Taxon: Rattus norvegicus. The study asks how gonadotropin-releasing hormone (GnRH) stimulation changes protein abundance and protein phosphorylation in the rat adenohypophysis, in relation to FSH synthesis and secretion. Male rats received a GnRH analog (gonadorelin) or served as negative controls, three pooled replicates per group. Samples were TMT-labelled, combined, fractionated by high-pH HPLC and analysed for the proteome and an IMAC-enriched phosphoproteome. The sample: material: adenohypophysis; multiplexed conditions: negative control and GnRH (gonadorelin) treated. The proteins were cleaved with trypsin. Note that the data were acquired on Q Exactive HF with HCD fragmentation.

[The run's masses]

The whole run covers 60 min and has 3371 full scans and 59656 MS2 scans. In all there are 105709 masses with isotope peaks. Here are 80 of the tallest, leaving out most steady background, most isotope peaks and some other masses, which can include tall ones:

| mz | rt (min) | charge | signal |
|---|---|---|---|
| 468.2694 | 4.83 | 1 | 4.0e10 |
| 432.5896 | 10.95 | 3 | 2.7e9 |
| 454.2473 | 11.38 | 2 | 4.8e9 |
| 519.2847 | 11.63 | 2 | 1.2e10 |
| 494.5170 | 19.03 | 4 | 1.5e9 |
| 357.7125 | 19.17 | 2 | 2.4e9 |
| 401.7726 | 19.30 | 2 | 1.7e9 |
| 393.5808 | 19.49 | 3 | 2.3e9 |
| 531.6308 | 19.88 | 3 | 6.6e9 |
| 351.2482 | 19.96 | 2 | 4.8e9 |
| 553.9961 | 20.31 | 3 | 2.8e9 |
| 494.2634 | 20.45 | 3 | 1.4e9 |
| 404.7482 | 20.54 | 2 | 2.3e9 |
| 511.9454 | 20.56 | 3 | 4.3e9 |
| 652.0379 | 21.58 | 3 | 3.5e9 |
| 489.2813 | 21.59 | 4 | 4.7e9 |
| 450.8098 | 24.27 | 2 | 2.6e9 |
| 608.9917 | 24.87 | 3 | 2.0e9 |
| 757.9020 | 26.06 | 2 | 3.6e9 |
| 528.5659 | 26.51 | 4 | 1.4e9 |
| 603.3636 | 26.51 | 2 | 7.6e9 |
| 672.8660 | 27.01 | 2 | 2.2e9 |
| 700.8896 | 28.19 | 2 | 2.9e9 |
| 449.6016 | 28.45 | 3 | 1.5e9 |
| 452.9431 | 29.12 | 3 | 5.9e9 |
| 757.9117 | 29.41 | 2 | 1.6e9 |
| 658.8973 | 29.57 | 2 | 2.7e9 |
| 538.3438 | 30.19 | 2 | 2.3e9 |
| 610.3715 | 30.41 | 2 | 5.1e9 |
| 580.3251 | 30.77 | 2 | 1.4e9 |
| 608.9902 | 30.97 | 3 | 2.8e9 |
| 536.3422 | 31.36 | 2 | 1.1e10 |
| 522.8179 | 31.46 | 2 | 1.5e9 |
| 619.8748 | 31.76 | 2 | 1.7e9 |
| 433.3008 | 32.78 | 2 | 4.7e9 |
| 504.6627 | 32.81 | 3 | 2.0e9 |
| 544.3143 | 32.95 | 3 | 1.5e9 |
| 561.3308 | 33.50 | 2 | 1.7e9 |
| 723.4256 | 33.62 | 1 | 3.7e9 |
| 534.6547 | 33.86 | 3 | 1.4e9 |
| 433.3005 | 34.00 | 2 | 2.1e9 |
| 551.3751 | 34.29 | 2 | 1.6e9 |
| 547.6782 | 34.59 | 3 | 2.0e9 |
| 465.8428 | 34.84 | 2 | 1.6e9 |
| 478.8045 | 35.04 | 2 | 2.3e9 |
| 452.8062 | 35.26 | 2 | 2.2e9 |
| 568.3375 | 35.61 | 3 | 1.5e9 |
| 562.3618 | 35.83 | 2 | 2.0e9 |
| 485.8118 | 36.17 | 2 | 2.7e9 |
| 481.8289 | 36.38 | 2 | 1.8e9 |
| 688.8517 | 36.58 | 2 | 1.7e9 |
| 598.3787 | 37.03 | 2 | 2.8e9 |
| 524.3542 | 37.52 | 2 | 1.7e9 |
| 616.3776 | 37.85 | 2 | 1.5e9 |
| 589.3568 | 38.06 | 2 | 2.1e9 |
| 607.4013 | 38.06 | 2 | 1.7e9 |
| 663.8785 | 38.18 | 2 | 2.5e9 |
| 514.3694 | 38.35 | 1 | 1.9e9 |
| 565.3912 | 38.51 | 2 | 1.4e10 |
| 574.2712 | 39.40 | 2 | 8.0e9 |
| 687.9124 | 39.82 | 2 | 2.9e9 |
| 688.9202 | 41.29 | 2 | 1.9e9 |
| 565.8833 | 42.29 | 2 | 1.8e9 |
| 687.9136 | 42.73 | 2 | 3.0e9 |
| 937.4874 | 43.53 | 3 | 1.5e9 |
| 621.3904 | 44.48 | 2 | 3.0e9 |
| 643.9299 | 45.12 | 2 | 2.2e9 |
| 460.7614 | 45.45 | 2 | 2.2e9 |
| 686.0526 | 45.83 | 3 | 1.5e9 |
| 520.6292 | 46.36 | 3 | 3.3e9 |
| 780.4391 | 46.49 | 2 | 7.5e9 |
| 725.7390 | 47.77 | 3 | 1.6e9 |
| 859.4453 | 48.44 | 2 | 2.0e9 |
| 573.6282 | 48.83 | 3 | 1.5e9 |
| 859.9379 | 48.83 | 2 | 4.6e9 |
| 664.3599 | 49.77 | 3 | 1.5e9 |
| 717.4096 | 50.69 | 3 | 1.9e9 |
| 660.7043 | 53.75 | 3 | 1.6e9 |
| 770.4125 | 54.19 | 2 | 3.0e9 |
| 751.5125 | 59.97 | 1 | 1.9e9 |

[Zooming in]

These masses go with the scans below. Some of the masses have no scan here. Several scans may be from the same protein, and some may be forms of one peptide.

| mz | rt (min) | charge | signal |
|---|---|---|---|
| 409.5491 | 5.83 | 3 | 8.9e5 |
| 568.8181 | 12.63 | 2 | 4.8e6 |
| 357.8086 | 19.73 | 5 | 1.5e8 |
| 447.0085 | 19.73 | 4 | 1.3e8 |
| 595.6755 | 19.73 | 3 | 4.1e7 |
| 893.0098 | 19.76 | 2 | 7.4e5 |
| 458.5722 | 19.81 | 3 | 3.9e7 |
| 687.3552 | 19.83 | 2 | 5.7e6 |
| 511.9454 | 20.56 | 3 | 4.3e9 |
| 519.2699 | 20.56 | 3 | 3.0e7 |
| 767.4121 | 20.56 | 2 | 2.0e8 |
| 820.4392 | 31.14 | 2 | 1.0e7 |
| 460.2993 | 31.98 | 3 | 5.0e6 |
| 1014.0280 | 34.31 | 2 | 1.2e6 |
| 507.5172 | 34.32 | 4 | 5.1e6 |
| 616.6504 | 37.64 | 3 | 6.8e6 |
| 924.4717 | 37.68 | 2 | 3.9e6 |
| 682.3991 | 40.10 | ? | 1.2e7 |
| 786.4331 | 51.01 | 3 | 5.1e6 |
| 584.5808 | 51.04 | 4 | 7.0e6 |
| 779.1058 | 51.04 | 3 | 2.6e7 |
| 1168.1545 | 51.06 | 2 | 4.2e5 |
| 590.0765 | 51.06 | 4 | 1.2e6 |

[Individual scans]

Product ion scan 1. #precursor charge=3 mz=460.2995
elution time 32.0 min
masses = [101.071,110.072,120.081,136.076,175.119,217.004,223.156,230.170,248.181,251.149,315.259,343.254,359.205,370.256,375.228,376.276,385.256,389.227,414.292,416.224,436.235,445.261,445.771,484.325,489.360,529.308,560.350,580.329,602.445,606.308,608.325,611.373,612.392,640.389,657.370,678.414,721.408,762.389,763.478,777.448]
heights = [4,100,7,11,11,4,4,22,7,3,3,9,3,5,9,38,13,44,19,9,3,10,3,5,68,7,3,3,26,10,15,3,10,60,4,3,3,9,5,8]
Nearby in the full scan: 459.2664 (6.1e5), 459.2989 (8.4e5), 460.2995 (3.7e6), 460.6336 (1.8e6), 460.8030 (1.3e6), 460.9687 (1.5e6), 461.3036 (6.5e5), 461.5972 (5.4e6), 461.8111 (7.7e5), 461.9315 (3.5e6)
Annotated peaks:
mz,ion
376.276,y1
489.360,y2
602.445,y3
370.256,y4^2
343.254,b1
414.292,b2
640.389,b4
777.448,b5
389.227,b5^2
445.771,b6^2
315.259,a1
612.392,a4
223.156,internal-HI-28
251.149,internal-HI
110.072,H immonium
230.170,intact tag
Hits:
* (+229.16)-LAPEHIIK(+229.16) [99%]
Source protein: E1A-binding protein p400 (Ep400, A0A0G2JU09)

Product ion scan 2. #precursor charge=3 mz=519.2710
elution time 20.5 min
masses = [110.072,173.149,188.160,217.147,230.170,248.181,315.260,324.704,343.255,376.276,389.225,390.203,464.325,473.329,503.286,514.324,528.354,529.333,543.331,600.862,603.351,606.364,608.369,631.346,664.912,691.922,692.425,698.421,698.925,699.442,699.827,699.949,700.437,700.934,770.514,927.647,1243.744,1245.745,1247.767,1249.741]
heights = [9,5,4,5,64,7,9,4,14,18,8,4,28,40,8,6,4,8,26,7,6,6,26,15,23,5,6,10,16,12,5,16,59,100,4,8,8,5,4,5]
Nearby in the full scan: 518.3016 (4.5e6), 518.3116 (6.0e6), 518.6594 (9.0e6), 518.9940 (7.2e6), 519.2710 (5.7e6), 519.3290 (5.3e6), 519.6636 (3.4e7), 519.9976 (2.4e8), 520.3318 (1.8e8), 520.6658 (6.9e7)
Annotated peaks:
mz,ion
376.276,y1
389.225,y4^2
390.203,b1
110.072,H immonium
230.170,intact tag
Hits:
* (+229.16)-C(+57.02)PYEEHIK(+229.16) plus a sodium ion in place of a proton (+21.982 Da), site not determined [35%]
* something else [65%]
Source protein: Albumin (Alb, P02770), if the peptide is right

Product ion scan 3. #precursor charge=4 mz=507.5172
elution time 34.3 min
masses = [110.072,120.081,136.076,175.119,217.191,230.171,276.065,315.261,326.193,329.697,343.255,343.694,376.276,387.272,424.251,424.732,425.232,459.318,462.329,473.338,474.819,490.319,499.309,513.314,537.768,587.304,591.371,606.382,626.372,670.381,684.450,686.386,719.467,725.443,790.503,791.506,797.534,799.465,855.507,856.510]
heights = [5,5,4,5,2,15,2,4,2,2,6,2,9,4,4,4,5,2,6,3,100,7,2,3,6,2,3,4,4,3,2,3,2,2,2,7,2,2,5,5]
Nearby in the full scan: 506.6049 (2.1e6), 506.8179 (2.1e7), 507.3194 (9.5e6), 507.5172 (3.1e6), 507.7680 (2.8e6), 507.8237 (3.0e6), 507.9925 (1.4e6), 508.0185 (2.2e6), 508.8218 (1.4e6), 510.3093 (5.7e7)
Annotated peaks:
mz,ion
376.276,y1
490.319,y2
591.371,y3
424.251,b2
587.304,b3
686.386,b4
343.694,b4^2
799.465,b5
537.768,b7^2
110.072,H immonium
120.081,F immonium
136.076,Y immonium
230.171,intact tag
Hits:
* (+229.16)-GHYVLC(+57.02)DFGSATNK(+229.16) [99%]
Source protein: AP2-associated protein kinase 1 (Aak1, A0A8I6A6D5)

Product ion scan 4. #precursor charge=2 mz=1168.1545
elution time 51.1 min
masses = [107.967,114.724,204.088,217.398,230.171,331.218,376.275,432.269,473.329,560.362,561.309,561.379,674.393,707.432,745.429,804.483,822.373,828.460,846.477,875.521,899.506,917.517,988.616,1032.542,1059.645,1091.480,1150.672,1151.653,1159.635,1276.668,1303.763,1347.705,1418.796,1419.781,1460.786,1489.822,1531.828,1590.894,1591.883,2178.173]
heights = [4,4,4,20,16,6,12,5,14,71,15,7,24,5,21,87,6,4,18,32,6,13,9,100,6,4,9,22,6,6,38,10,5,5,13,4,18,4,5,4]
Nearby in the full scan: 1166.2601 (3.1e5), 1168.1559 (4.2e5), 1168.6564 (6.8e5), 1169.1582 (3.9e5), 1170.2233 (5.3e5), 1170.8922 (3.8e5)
Annotated peaks:
mz,ion
376.275,y1
560.362,y3
707.432,y4
804.483,y5
875.521,y6
988.616,y7
1059.645,y8
1303.763,y10
1418.796,y11
1489.822,y12
1590.894,y13
331.218,b1
432.269,b2
561.309,b3
674.393,b4
745.429,b5
846.477,b6
917.517,b7
1032.542,b8
1276.668,b10
1347.705,b11
1460.786,b12
1531.828,b13
828.460,b6-18
899.506,b7-18
1159.635,precursor-17^2
230.171,intact tag
Hits:
* (+229.16)-TTELATADPFALAPFPSK(+229.16) [99%]
Source protein: AP2-associated protein kinase 1 (Aak1, A0A8I6A6D5)

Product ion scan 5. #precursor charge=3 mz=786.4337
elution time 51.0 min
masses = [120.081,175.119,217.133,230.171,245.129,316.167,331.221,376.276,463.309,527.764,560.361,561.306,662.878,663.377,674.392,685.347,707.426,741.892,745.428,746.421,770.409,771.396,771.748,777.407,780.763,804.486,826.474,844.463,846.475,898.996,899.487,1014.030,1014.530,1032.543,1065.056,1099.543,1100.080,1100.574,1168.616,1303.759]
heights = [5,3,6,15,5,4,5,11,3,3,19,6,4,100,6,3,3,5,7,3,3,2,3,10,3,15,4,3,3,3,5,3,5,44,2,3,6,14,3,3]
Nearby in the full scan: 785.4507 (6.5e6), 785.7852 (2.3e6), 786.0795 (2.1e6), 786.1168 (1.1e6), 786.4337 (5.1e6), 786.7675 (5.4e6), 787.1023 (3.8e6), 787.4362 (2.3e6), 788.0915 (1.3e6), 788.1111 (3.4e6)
Compared with scan 4, the neutral mass is about 21.98 Da heavier. Recurring here: scan 4's b4, b5, b6, y1, y3, y4, y5 and y10.
Annotated peaks:
mz,ion
376.276,y1
463.309,y2
560.361,y3
707.426,y4
804.486,y5
1303.759,y10
898.996,y15^2
1014.030,y17^2
331.221,b1
561.306,b3
674.392,b4
745.428,b5
846.475,b6
780.763,precursor-17^3
316.167,internal-PFA
120.081,F immonium
230.171,intact tag
1014.530,y17^2+i
Hits:
* (+229.16)-TTELATADPFALAPFPSK(+229.16) + a sodium ion in place of a proton (+21.982 Da) (site open) [90%]
Source protein: AP2-associated protein kinase 1 (Aak1, A0A8I6A6D5)

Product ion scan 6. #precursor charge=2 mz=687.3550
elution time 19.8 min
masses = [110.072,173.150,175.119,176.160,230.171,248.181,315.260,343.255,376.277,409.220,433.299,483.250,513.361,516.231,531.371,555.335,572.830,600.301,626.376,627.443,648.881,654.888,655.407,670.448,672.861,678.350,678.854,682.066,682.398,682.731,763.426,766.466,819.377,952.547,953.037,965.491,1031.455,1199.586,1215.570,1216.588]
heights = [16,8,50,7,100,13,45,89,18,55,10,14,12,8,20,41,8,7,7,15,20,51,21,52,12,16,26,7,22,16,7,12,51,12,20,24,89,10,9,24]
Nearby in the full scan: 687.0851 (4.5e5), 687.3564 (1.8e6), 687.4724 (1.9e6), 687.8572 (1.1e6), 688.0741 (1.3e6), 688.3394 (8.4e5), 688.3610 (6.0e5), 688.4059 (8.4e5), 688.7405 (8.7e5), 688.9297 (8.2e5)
Annotated peaks:
mz,ion
175.119,y1
409.220,y3
819.377,y7
1031.455,y9
516.231,y9^2
343.255,b1
555.335,b3
626.376,b4
763.426,b5
965.491,b7
483.250,b7^2
1199.586,b9
600.301,b9^2
315.260,a1
678.350,precursor-18^2
110.072,H immonium
230.171,intact tag
678.854,precursor-18^2+i
Hits:
* (+229.16)-LPDAHSDYAR [99%]
Source protein: RNA-binding protein 14 (Rbm14, M0R9Q1)

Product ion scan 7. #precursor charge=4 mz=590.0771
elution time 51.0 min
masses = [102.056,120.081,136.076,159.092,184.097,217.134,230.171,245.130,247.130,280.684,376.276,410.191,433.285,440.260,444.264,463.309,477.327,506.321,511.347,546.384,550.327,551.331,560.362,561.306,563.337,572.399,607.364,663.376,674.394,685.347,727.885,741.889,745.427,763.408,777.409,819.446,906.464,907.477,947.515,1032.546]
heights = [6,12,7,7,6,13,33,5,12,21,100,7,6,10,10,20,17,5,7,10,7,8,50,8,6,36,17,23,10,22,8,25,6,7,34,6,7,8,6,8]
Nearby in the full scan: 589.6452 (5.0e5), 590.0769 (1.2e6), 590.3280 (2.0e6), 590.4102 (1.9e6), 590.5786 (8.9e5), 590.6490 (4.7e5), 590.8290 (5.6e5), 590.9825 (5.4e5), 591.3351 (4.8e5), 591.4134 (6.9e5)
Same neutral mass and time as scan 5, whose b3, b4, b5, y2 and y3 are here too. So this is probably the same peptide, though this scan can't settle it alone.
Annotated peaks: no assignments
Hits: unidentified

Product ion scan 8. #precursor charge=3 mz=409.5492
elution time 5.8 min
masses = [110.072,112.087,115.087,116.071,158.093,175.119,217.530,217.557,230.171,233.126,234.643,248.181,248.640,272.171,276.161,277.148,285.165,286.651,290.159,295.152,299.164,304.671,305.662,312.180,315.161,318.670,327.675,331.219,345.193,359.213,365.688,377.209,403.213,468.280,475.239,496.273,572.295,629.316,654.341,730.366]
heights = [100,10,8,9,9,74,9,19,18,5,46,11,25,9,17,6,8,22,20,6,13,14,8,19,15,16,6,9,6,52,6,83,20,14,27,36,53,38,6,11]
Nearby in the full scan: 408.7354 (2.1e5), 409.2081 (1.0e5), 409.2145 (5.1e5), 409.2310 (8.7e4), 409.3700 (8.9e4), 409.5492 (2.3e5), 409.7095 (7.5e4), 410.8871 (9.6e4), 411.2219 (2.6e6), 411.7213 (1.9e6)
Annotated peaks:
mz,ion
175.119,y1
312.180,y2
475.239,y3
572.295,y4
286.651,y4^2
629.316,y5
315.161,y5^2
730.366,y6
365.688,y6^2
359.213,b1
496.273,b2
248.640,b2^2
299.164,b3^2
654.341,b4
327.675,b4^2
158.093,y1-17
295.152,y2-17
290.159,b3-18^2
318.670,b4-18^2
331.219,a1
468.280,a2
403.213,precursor-18^3
110.072,H immonium
112.087,R-17 immonium
230.171,intact tag
Hits:
* (+229.16)-EHTGPYHR picked at isotope +1 [99%]
Source protein: E1A-binding protein p400 (Ep400, A0A0G2JU09)

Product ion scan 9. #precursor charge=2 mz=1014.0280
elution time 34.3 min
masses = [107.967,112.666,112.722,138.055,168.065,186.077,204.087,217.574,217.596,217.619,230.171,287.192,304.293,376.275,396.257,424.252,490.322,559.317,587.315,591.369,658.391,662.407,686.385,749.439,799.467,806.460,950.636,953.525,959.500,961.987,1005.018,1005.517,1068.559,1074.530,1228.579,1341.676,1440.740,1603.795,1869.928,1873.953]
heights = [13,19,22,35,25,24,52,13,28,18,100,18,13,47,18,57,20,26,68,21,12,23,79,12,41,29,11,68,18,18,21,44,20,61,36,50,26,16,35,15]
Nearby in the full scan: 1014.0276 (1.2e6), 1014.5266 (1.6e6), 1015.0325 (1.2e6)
The same neutral mass as scan 3, in a different charge state and at about the same time. Shared peaks include that scan's b2, b3, b4, b5, y1, y2 and y3.
Annotated peaks:
mz,ion
376.275,y1
490.322,y2
591.369,y3
662.407,y4
749.439,y5
806.460,y6
953.525,y7
1068.559,y8
1228.579,y9
1341.676,y10
1440.740,y11
1603.795,y12
287.192,b1
424.252,b2
587.315,b3
686.385,b4
799.467,b5
959.500,b6
1074.530,b7
396.257,a2
559.317,a3
658.391,a4
1005.018,precursor-18^2
1005.517,precursor-17^2
230.171,intact tag
Hits:
* (+229.16)-GHYVLC(+57.02)DFGSATNK(+229.16) [99%]
Source protein: AP2-associated protein kinase 1 (Aak1, A0A8I6A6D5)

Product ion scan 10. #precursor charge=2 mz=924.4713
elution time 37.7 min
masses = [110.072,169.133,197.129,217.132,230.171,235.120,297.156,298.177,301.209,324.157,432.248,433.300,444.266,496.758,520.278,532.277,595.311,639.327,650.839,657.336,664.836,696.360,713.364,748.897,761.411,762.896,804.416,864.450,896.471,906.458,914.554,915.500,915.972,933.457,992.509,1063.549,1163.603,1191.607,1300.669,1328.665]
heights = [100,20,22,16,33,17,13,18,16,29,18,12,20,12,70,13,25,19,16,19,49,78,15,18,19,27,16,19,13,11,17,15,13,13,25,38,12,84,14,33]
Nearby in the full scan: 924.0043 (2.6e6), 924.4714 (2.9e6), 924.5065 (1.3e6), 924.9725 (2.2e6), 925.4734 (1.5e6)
Annotated peaks:
mz,ion
324.157,y3
520.278,y5
657.336,y6
301.209,b1
432.248,b2
595.311,b3
696.360,b4
864.450,b6
992.509,b7
1063.549,b8
1191.607,b9
1328.665,b10
664.836,b10^2
713.364,b11^2
762.896,b12^2
639.327,y6-18
804.416,b13-18^2
1163.603,a9
1300.669,a10
169.133,internal-PV-28
197.129,internal-PV
235.120,internal-HP
297.156,internal-PAQ
298.177,internal-PVT
110.072,H immonium
230.171,intact tag
Hits:
* (+229.16)-AMYTPAQAQHPVTGF [99%]
Source protein: AP2-associated protein kinase 1 (Aak1, A0A8I6A6D5)

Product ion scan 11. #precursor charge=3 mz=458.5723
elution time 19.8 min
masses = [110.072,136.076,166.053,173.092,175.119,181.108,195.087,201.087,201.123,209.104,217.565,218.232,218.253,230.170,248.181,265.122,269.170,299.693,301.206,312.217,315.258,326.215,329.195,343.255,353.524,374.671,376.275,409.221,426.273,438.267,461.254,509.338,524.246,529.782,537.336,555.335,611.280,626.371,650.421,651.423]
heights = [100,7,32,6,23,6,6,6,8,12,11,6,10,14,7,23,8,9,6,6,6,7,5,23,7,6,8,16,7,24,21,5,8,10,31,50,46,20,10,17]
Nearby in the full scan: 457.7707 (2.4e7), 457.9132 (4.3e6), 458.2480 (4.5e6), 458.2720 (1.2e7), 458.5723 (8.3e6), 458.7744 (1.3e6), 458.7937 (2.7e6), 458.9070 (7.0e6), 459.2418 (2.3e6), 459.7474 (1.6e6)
Same neutral mass as scan 6, in a different charge state and at about the same time. Shared peaks include that scan's b1, b3, b4, y1 and y3.
Annotated peaks:
mz,ion
175.119,y1
409.221,y3
524.246,y4
611.280,y5
374.671,y6^2
343.255,b1
555.335,b3
626.371,b4
315.258,a1
181.108,internal-AH-28
209.104,internal-AH
110.072,H immonium
136.076,Y immonium
230.170,intact tag
Hits:
* (+229.16)-LPDAHSDYAR [99%]
Source protein: RNA-binding protein 14 (Rbm14, M0R9Q1)

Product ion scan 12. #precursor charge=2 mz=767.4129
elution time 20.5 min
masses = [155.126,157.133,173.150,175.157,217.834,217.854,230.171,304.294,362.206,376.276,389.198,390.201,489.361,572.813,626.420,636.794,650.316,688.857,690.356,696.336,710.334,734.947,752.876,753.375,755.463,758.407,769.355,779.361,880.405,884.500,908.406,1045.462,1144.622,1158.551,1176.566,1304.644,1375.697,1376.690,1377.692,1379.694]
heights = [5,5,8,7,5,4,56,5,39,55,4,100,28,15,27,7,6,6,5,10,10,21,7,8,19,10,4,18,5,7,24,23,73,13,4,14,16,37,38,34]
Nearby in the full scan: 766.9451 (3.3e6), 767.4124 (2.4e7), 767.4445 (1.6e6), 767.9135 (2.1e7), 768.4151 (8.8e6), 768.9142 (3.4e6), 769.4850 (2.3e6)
Annotated peaks:
mz,ion
376.276,y1
489.361,y2
626.420,y3
755.463,y4
884.500,y5
1144.622,y7
572.813,y7^2
390.201,b1
650.316,b3
779.361,b4
908.406,b5
1045.462,b6
1158.551,b7
362.206,a1
880.405,a5
758.407,precursor-18^2
769.355,internal-PYEEHI
230.171,intact tag
Hits:
* (+229.16)-C(+57.02)PYEEHIK(+229.16) [99%]
Source protein: Albumin (Alb, P02770)

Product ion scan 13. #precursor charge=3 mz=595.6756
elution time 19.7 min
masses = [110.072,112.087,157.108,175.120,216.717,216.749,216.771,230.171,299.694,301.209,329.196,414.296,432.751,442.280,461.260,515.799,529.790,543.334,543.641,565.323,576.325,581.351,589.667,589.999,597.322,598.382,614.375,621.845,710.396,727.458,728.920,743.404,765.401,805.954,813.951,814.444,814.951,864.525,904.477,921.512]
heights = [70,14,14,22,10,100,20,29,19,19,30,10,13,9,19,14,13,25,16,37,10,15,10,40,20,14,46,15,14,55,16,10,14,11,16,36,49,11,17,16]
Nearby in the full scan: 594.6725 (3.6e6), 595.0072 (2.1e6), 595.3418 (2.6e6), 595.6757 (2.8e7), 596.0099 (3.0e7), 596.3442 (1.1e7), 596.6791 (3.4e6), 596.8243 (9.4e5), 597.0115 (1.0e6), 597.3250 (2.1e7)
Annotated peaks:
mz,ion
175.120,y1
329.196,y3
598.382,y5
299.694,y5^2
432.751,y7^2
921.512,y8
461.260,y8^2
529.790,y9^2
621.845,y11^2
301.209,b1
414.296,b2
543.334,b3
614.375,b4
727.458,b5
864.525,b6
728.920,b11^2
805.954,b13^2
157.108,y1-18
581.351,y5-17
710.396,y6-17
904.477,y8-17
589.667,precursor-18^3
589.999,precursor-17^3
110.072,H immonium
112.087,R-17 immonium
230.171,intact tag
Hits:
* (+229.16)-AIEALHGHELRPGR [99%]
Source protein: RNA-binding protein 14 (Rbm14, M0R9Q1)

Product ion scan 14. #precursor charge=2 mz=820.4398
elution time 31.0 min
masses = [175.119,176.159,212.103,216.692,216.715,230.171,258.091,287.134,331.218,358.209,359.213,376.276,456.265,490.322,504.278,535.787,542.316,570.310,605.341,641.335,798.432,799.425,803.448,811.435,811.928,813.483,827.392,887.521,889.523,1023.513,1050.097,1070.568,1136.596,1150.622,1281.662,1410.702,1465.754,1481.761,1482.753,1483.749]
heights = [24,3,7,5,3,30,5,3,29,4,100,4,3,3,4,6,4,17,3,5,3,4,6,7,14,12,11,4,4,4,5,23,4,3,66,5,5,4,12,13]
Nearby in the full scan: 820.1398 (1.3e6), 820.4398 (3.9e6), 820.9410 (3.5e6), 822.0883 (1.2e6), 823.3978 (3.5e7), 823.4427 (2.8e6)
Annotated peaks:
mz,ion
175.119,y1
504.278,y4
813.483,y7
1070.568,y9
535.787,y9^2
1281.662,y11
641.335,y11^2
359.213,b1
456.265,b2
570.310,b3
827.392,b5
1023.513,b7
1136.596,b8
1465.754,b11
287.134,y2-17
331.218,a1
542.316,a3
811.435,precursor-18^2
811.928,precursor-17^2
212.103,internal-PN
258.091,internal-PC(+57.02)
230.171,intact tag
Hits:
* (+229.16)-EPNPC(+57.02)PVITVER [99%]
Source protein: AP2-associated protein kinase 1 (Aak1, A0A8I6A6D5)

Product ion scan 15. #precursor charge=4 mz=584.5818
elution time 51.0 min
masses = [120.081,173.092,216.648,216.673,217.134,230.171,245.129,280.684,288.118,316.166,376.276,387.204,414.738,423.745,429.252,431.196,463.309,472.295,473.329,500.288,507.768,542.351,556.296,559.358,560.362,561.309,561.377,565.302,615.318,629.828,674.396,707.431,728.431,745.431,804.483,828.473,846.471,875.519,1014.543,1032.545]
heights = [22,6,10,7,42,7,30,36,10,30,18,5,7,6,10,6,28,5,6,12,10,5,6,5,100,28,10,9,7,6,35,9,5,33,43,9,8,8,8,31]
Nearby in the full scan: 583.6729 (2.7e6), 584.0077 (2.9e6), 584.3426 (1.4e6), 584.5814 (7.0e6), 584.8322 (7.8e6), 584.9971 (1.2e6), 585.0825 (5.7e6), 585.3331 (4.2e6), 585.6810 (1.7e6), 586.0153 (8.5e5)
The same neutral mass as scan 4, at another charge and at about the same time. Recurring here: that scan's b5, b6, b8, y1, y3, y4, y5 and y6.
Annotated peaks:
mz,ion
376.276,y1
463.309,y2
560.362,y3
280.684,y3^2
707.431,y4
804.483,y5
875.519,y6
561.309,b3
674.396,b4
745.431,b5
846.471,b6
1032.545,b8
542.351,y3-18
828.473,b6-18
173.092,internal-AT
217.134,internal-PF-28
245.129,internal-PF
288.118,internal-TAD
316.166,internal-PFA
429.252,internal-PFAL
431.196,internal-ADPF
500.288,internal-PFALA
120.081,F immonium
230.171,intact tag
Hits:
* (+229.16)-TTELATADPFALAPFPSK(+229.16) [99%]
Source protein: AP2-associated protein kinase 1 (Aak1, A0A8I6A6D5)

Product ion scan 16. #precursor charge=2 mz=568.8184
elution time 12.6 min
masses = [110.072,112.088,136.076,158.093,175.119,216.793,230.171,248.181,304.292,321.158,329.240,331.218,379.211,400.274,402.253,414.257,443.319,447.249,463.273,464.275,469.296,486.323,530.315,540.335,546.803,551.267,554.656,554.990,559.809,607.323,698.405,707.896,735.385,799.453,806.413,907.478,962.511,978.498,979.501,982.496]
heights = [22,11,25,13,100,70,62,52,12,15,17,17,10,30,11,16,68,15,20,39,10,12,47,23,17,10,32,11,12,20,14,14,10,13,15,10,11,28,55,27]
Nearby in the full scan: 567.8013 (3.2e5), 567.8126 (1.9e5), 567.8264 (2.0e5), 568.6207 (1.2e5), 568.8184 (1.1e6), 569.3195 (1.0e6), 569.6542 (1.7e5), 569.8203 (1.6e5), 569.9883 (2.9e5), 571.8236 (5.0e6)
Annotated peaks:
mz,ion
175.119,y1
607.323,y5
735.385,y6
806.413,y7
331.218,b1
402.253,b2
530.315,b3
698.405,b5
799.453,b6
962.511,b7
158.093,y1-17
321.158,y2-17
559.809,precursor-18^2
112.088,R-17 immonium
136.076,Y immonium
230.171,intact tag
Hits:
* (+229.16)-TAQPATYR [99%]
Source protein: RNA-binding protein 14 (Rbm14, M0R9Q1)

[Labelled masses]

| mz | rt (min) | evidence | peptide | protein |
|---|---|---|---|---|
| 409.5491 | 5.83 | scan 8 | (+229.16)-EHTGPYHR picked at isotope +1 | Ep400 |
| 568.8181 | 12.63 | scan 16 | (+229.16)-TAQPATYR | Rbm14 |
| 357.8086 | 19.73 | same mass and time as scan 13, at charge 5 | (+229.16)-AIEALHGHELRPGR | Rbm14 |
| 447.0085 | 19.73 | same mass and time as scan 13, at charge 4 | (+229.16)-AIEALHGHELRPGR | Rbm14 |
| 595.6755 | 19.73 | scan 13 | (+229.16)-AIEALHGHELRPGR | Rbm14 |
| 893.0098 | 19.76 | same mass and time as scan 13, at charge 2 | (+229.16)-AIEALHGHELRPGR | Rbm14 |
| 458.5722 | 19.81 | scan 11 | (+229.16)-LPDAHSDYAR | Rbm14 |
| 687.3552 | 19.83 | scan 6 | (+229.16)-LPDAHSDYAR | Rbm14 |
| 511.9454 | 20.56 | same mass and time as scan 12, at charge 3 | (+229.16)-C(+57.02)PYEEHIK(+229.16) | Alb |
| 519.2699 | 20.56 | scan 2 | (+229.16)-C(+57.02)PYEEHIK(+229.16), carrying a sodium ion in place of a proton (+21.982 Da) at an undetermined site (only a guess) | Alb, if the peptide is right |
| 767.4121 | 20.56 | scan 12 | (+229.16)-C(+57.02)PYEEHIK(+229.16) | Alb |
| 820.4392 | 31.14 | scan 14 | (+229.16)-EPNPC(+57.02)PVITVER | Aak1 |
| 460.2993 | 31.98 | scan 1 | (+229.16)-LAPEHIIK(+229.16) | Ep400 |
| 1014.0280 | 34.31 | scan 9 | (+229.16)-GHYVLC(+57.02)DFGSATNK(+229.16) | Aak1 |
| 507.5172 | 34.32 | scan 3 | (+229.16)-GHYVLC(+57.02)DFGSATNK(+229.16) | Aak1 |
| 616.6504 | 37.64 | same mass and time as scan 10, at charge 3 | (+229.16)-AMYTPAQAQHPVTGF | Aak1 |
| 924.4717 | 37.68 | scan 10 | (+229.16)-AMYTPAQAQHPVTGF | Aak1 |
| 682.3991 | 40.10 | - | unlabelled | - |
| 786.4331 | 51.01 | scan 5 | (+229.16)-TTELATADPFALAPFPSK(+229.16), carrying a sodium ion in place of a proton (+21.982 Da) at an undetermined site | Aak1 |
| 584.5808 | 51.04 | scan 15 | (+229.16)-TTELATADPFALAPFPSK(+229.16) | Aak1 |
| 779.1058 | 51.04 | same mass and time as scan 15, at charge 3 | (+229.16)-TTELATADPFALAPFPSK(+229.16) | Aak1 |
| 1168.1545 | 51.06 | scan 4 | (+229.16)-TTELATADPFALAPFPSK(+229.16) | Aak1 |
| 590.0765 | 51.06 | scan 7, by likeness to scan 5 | (+229.16)-TTELATADPFALAPFPSK(+229.16) with a sodium ion in place of a proton (+21.982 Da) (unlocalised) | Aak1 |

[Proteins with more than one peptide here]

- Scans 1 and 8: 2 peptides of E1A-binding protein p400 (Ep400, A0A0G2JU09). These scans cover residues 1866-1873 and 2804-2811 of its 3152 residues.
- Scans 3, 4, 5, 9, 10, 14 and 15: 4 peptides of AP2-associated protein kinase 1 (Aak1, A0A8I6A6D5). These scans cover residues 188-201, 936-947, 1160-1174 and 1282-1299 of its 1305 residues.
- Scans 6, 11, 13 and 16: 3 peptides of RNA-binding protein 14 (Rbm14, M0R9Q1). These scans cover residues 51-64, 231-238 and 638-647 of its 669 residues.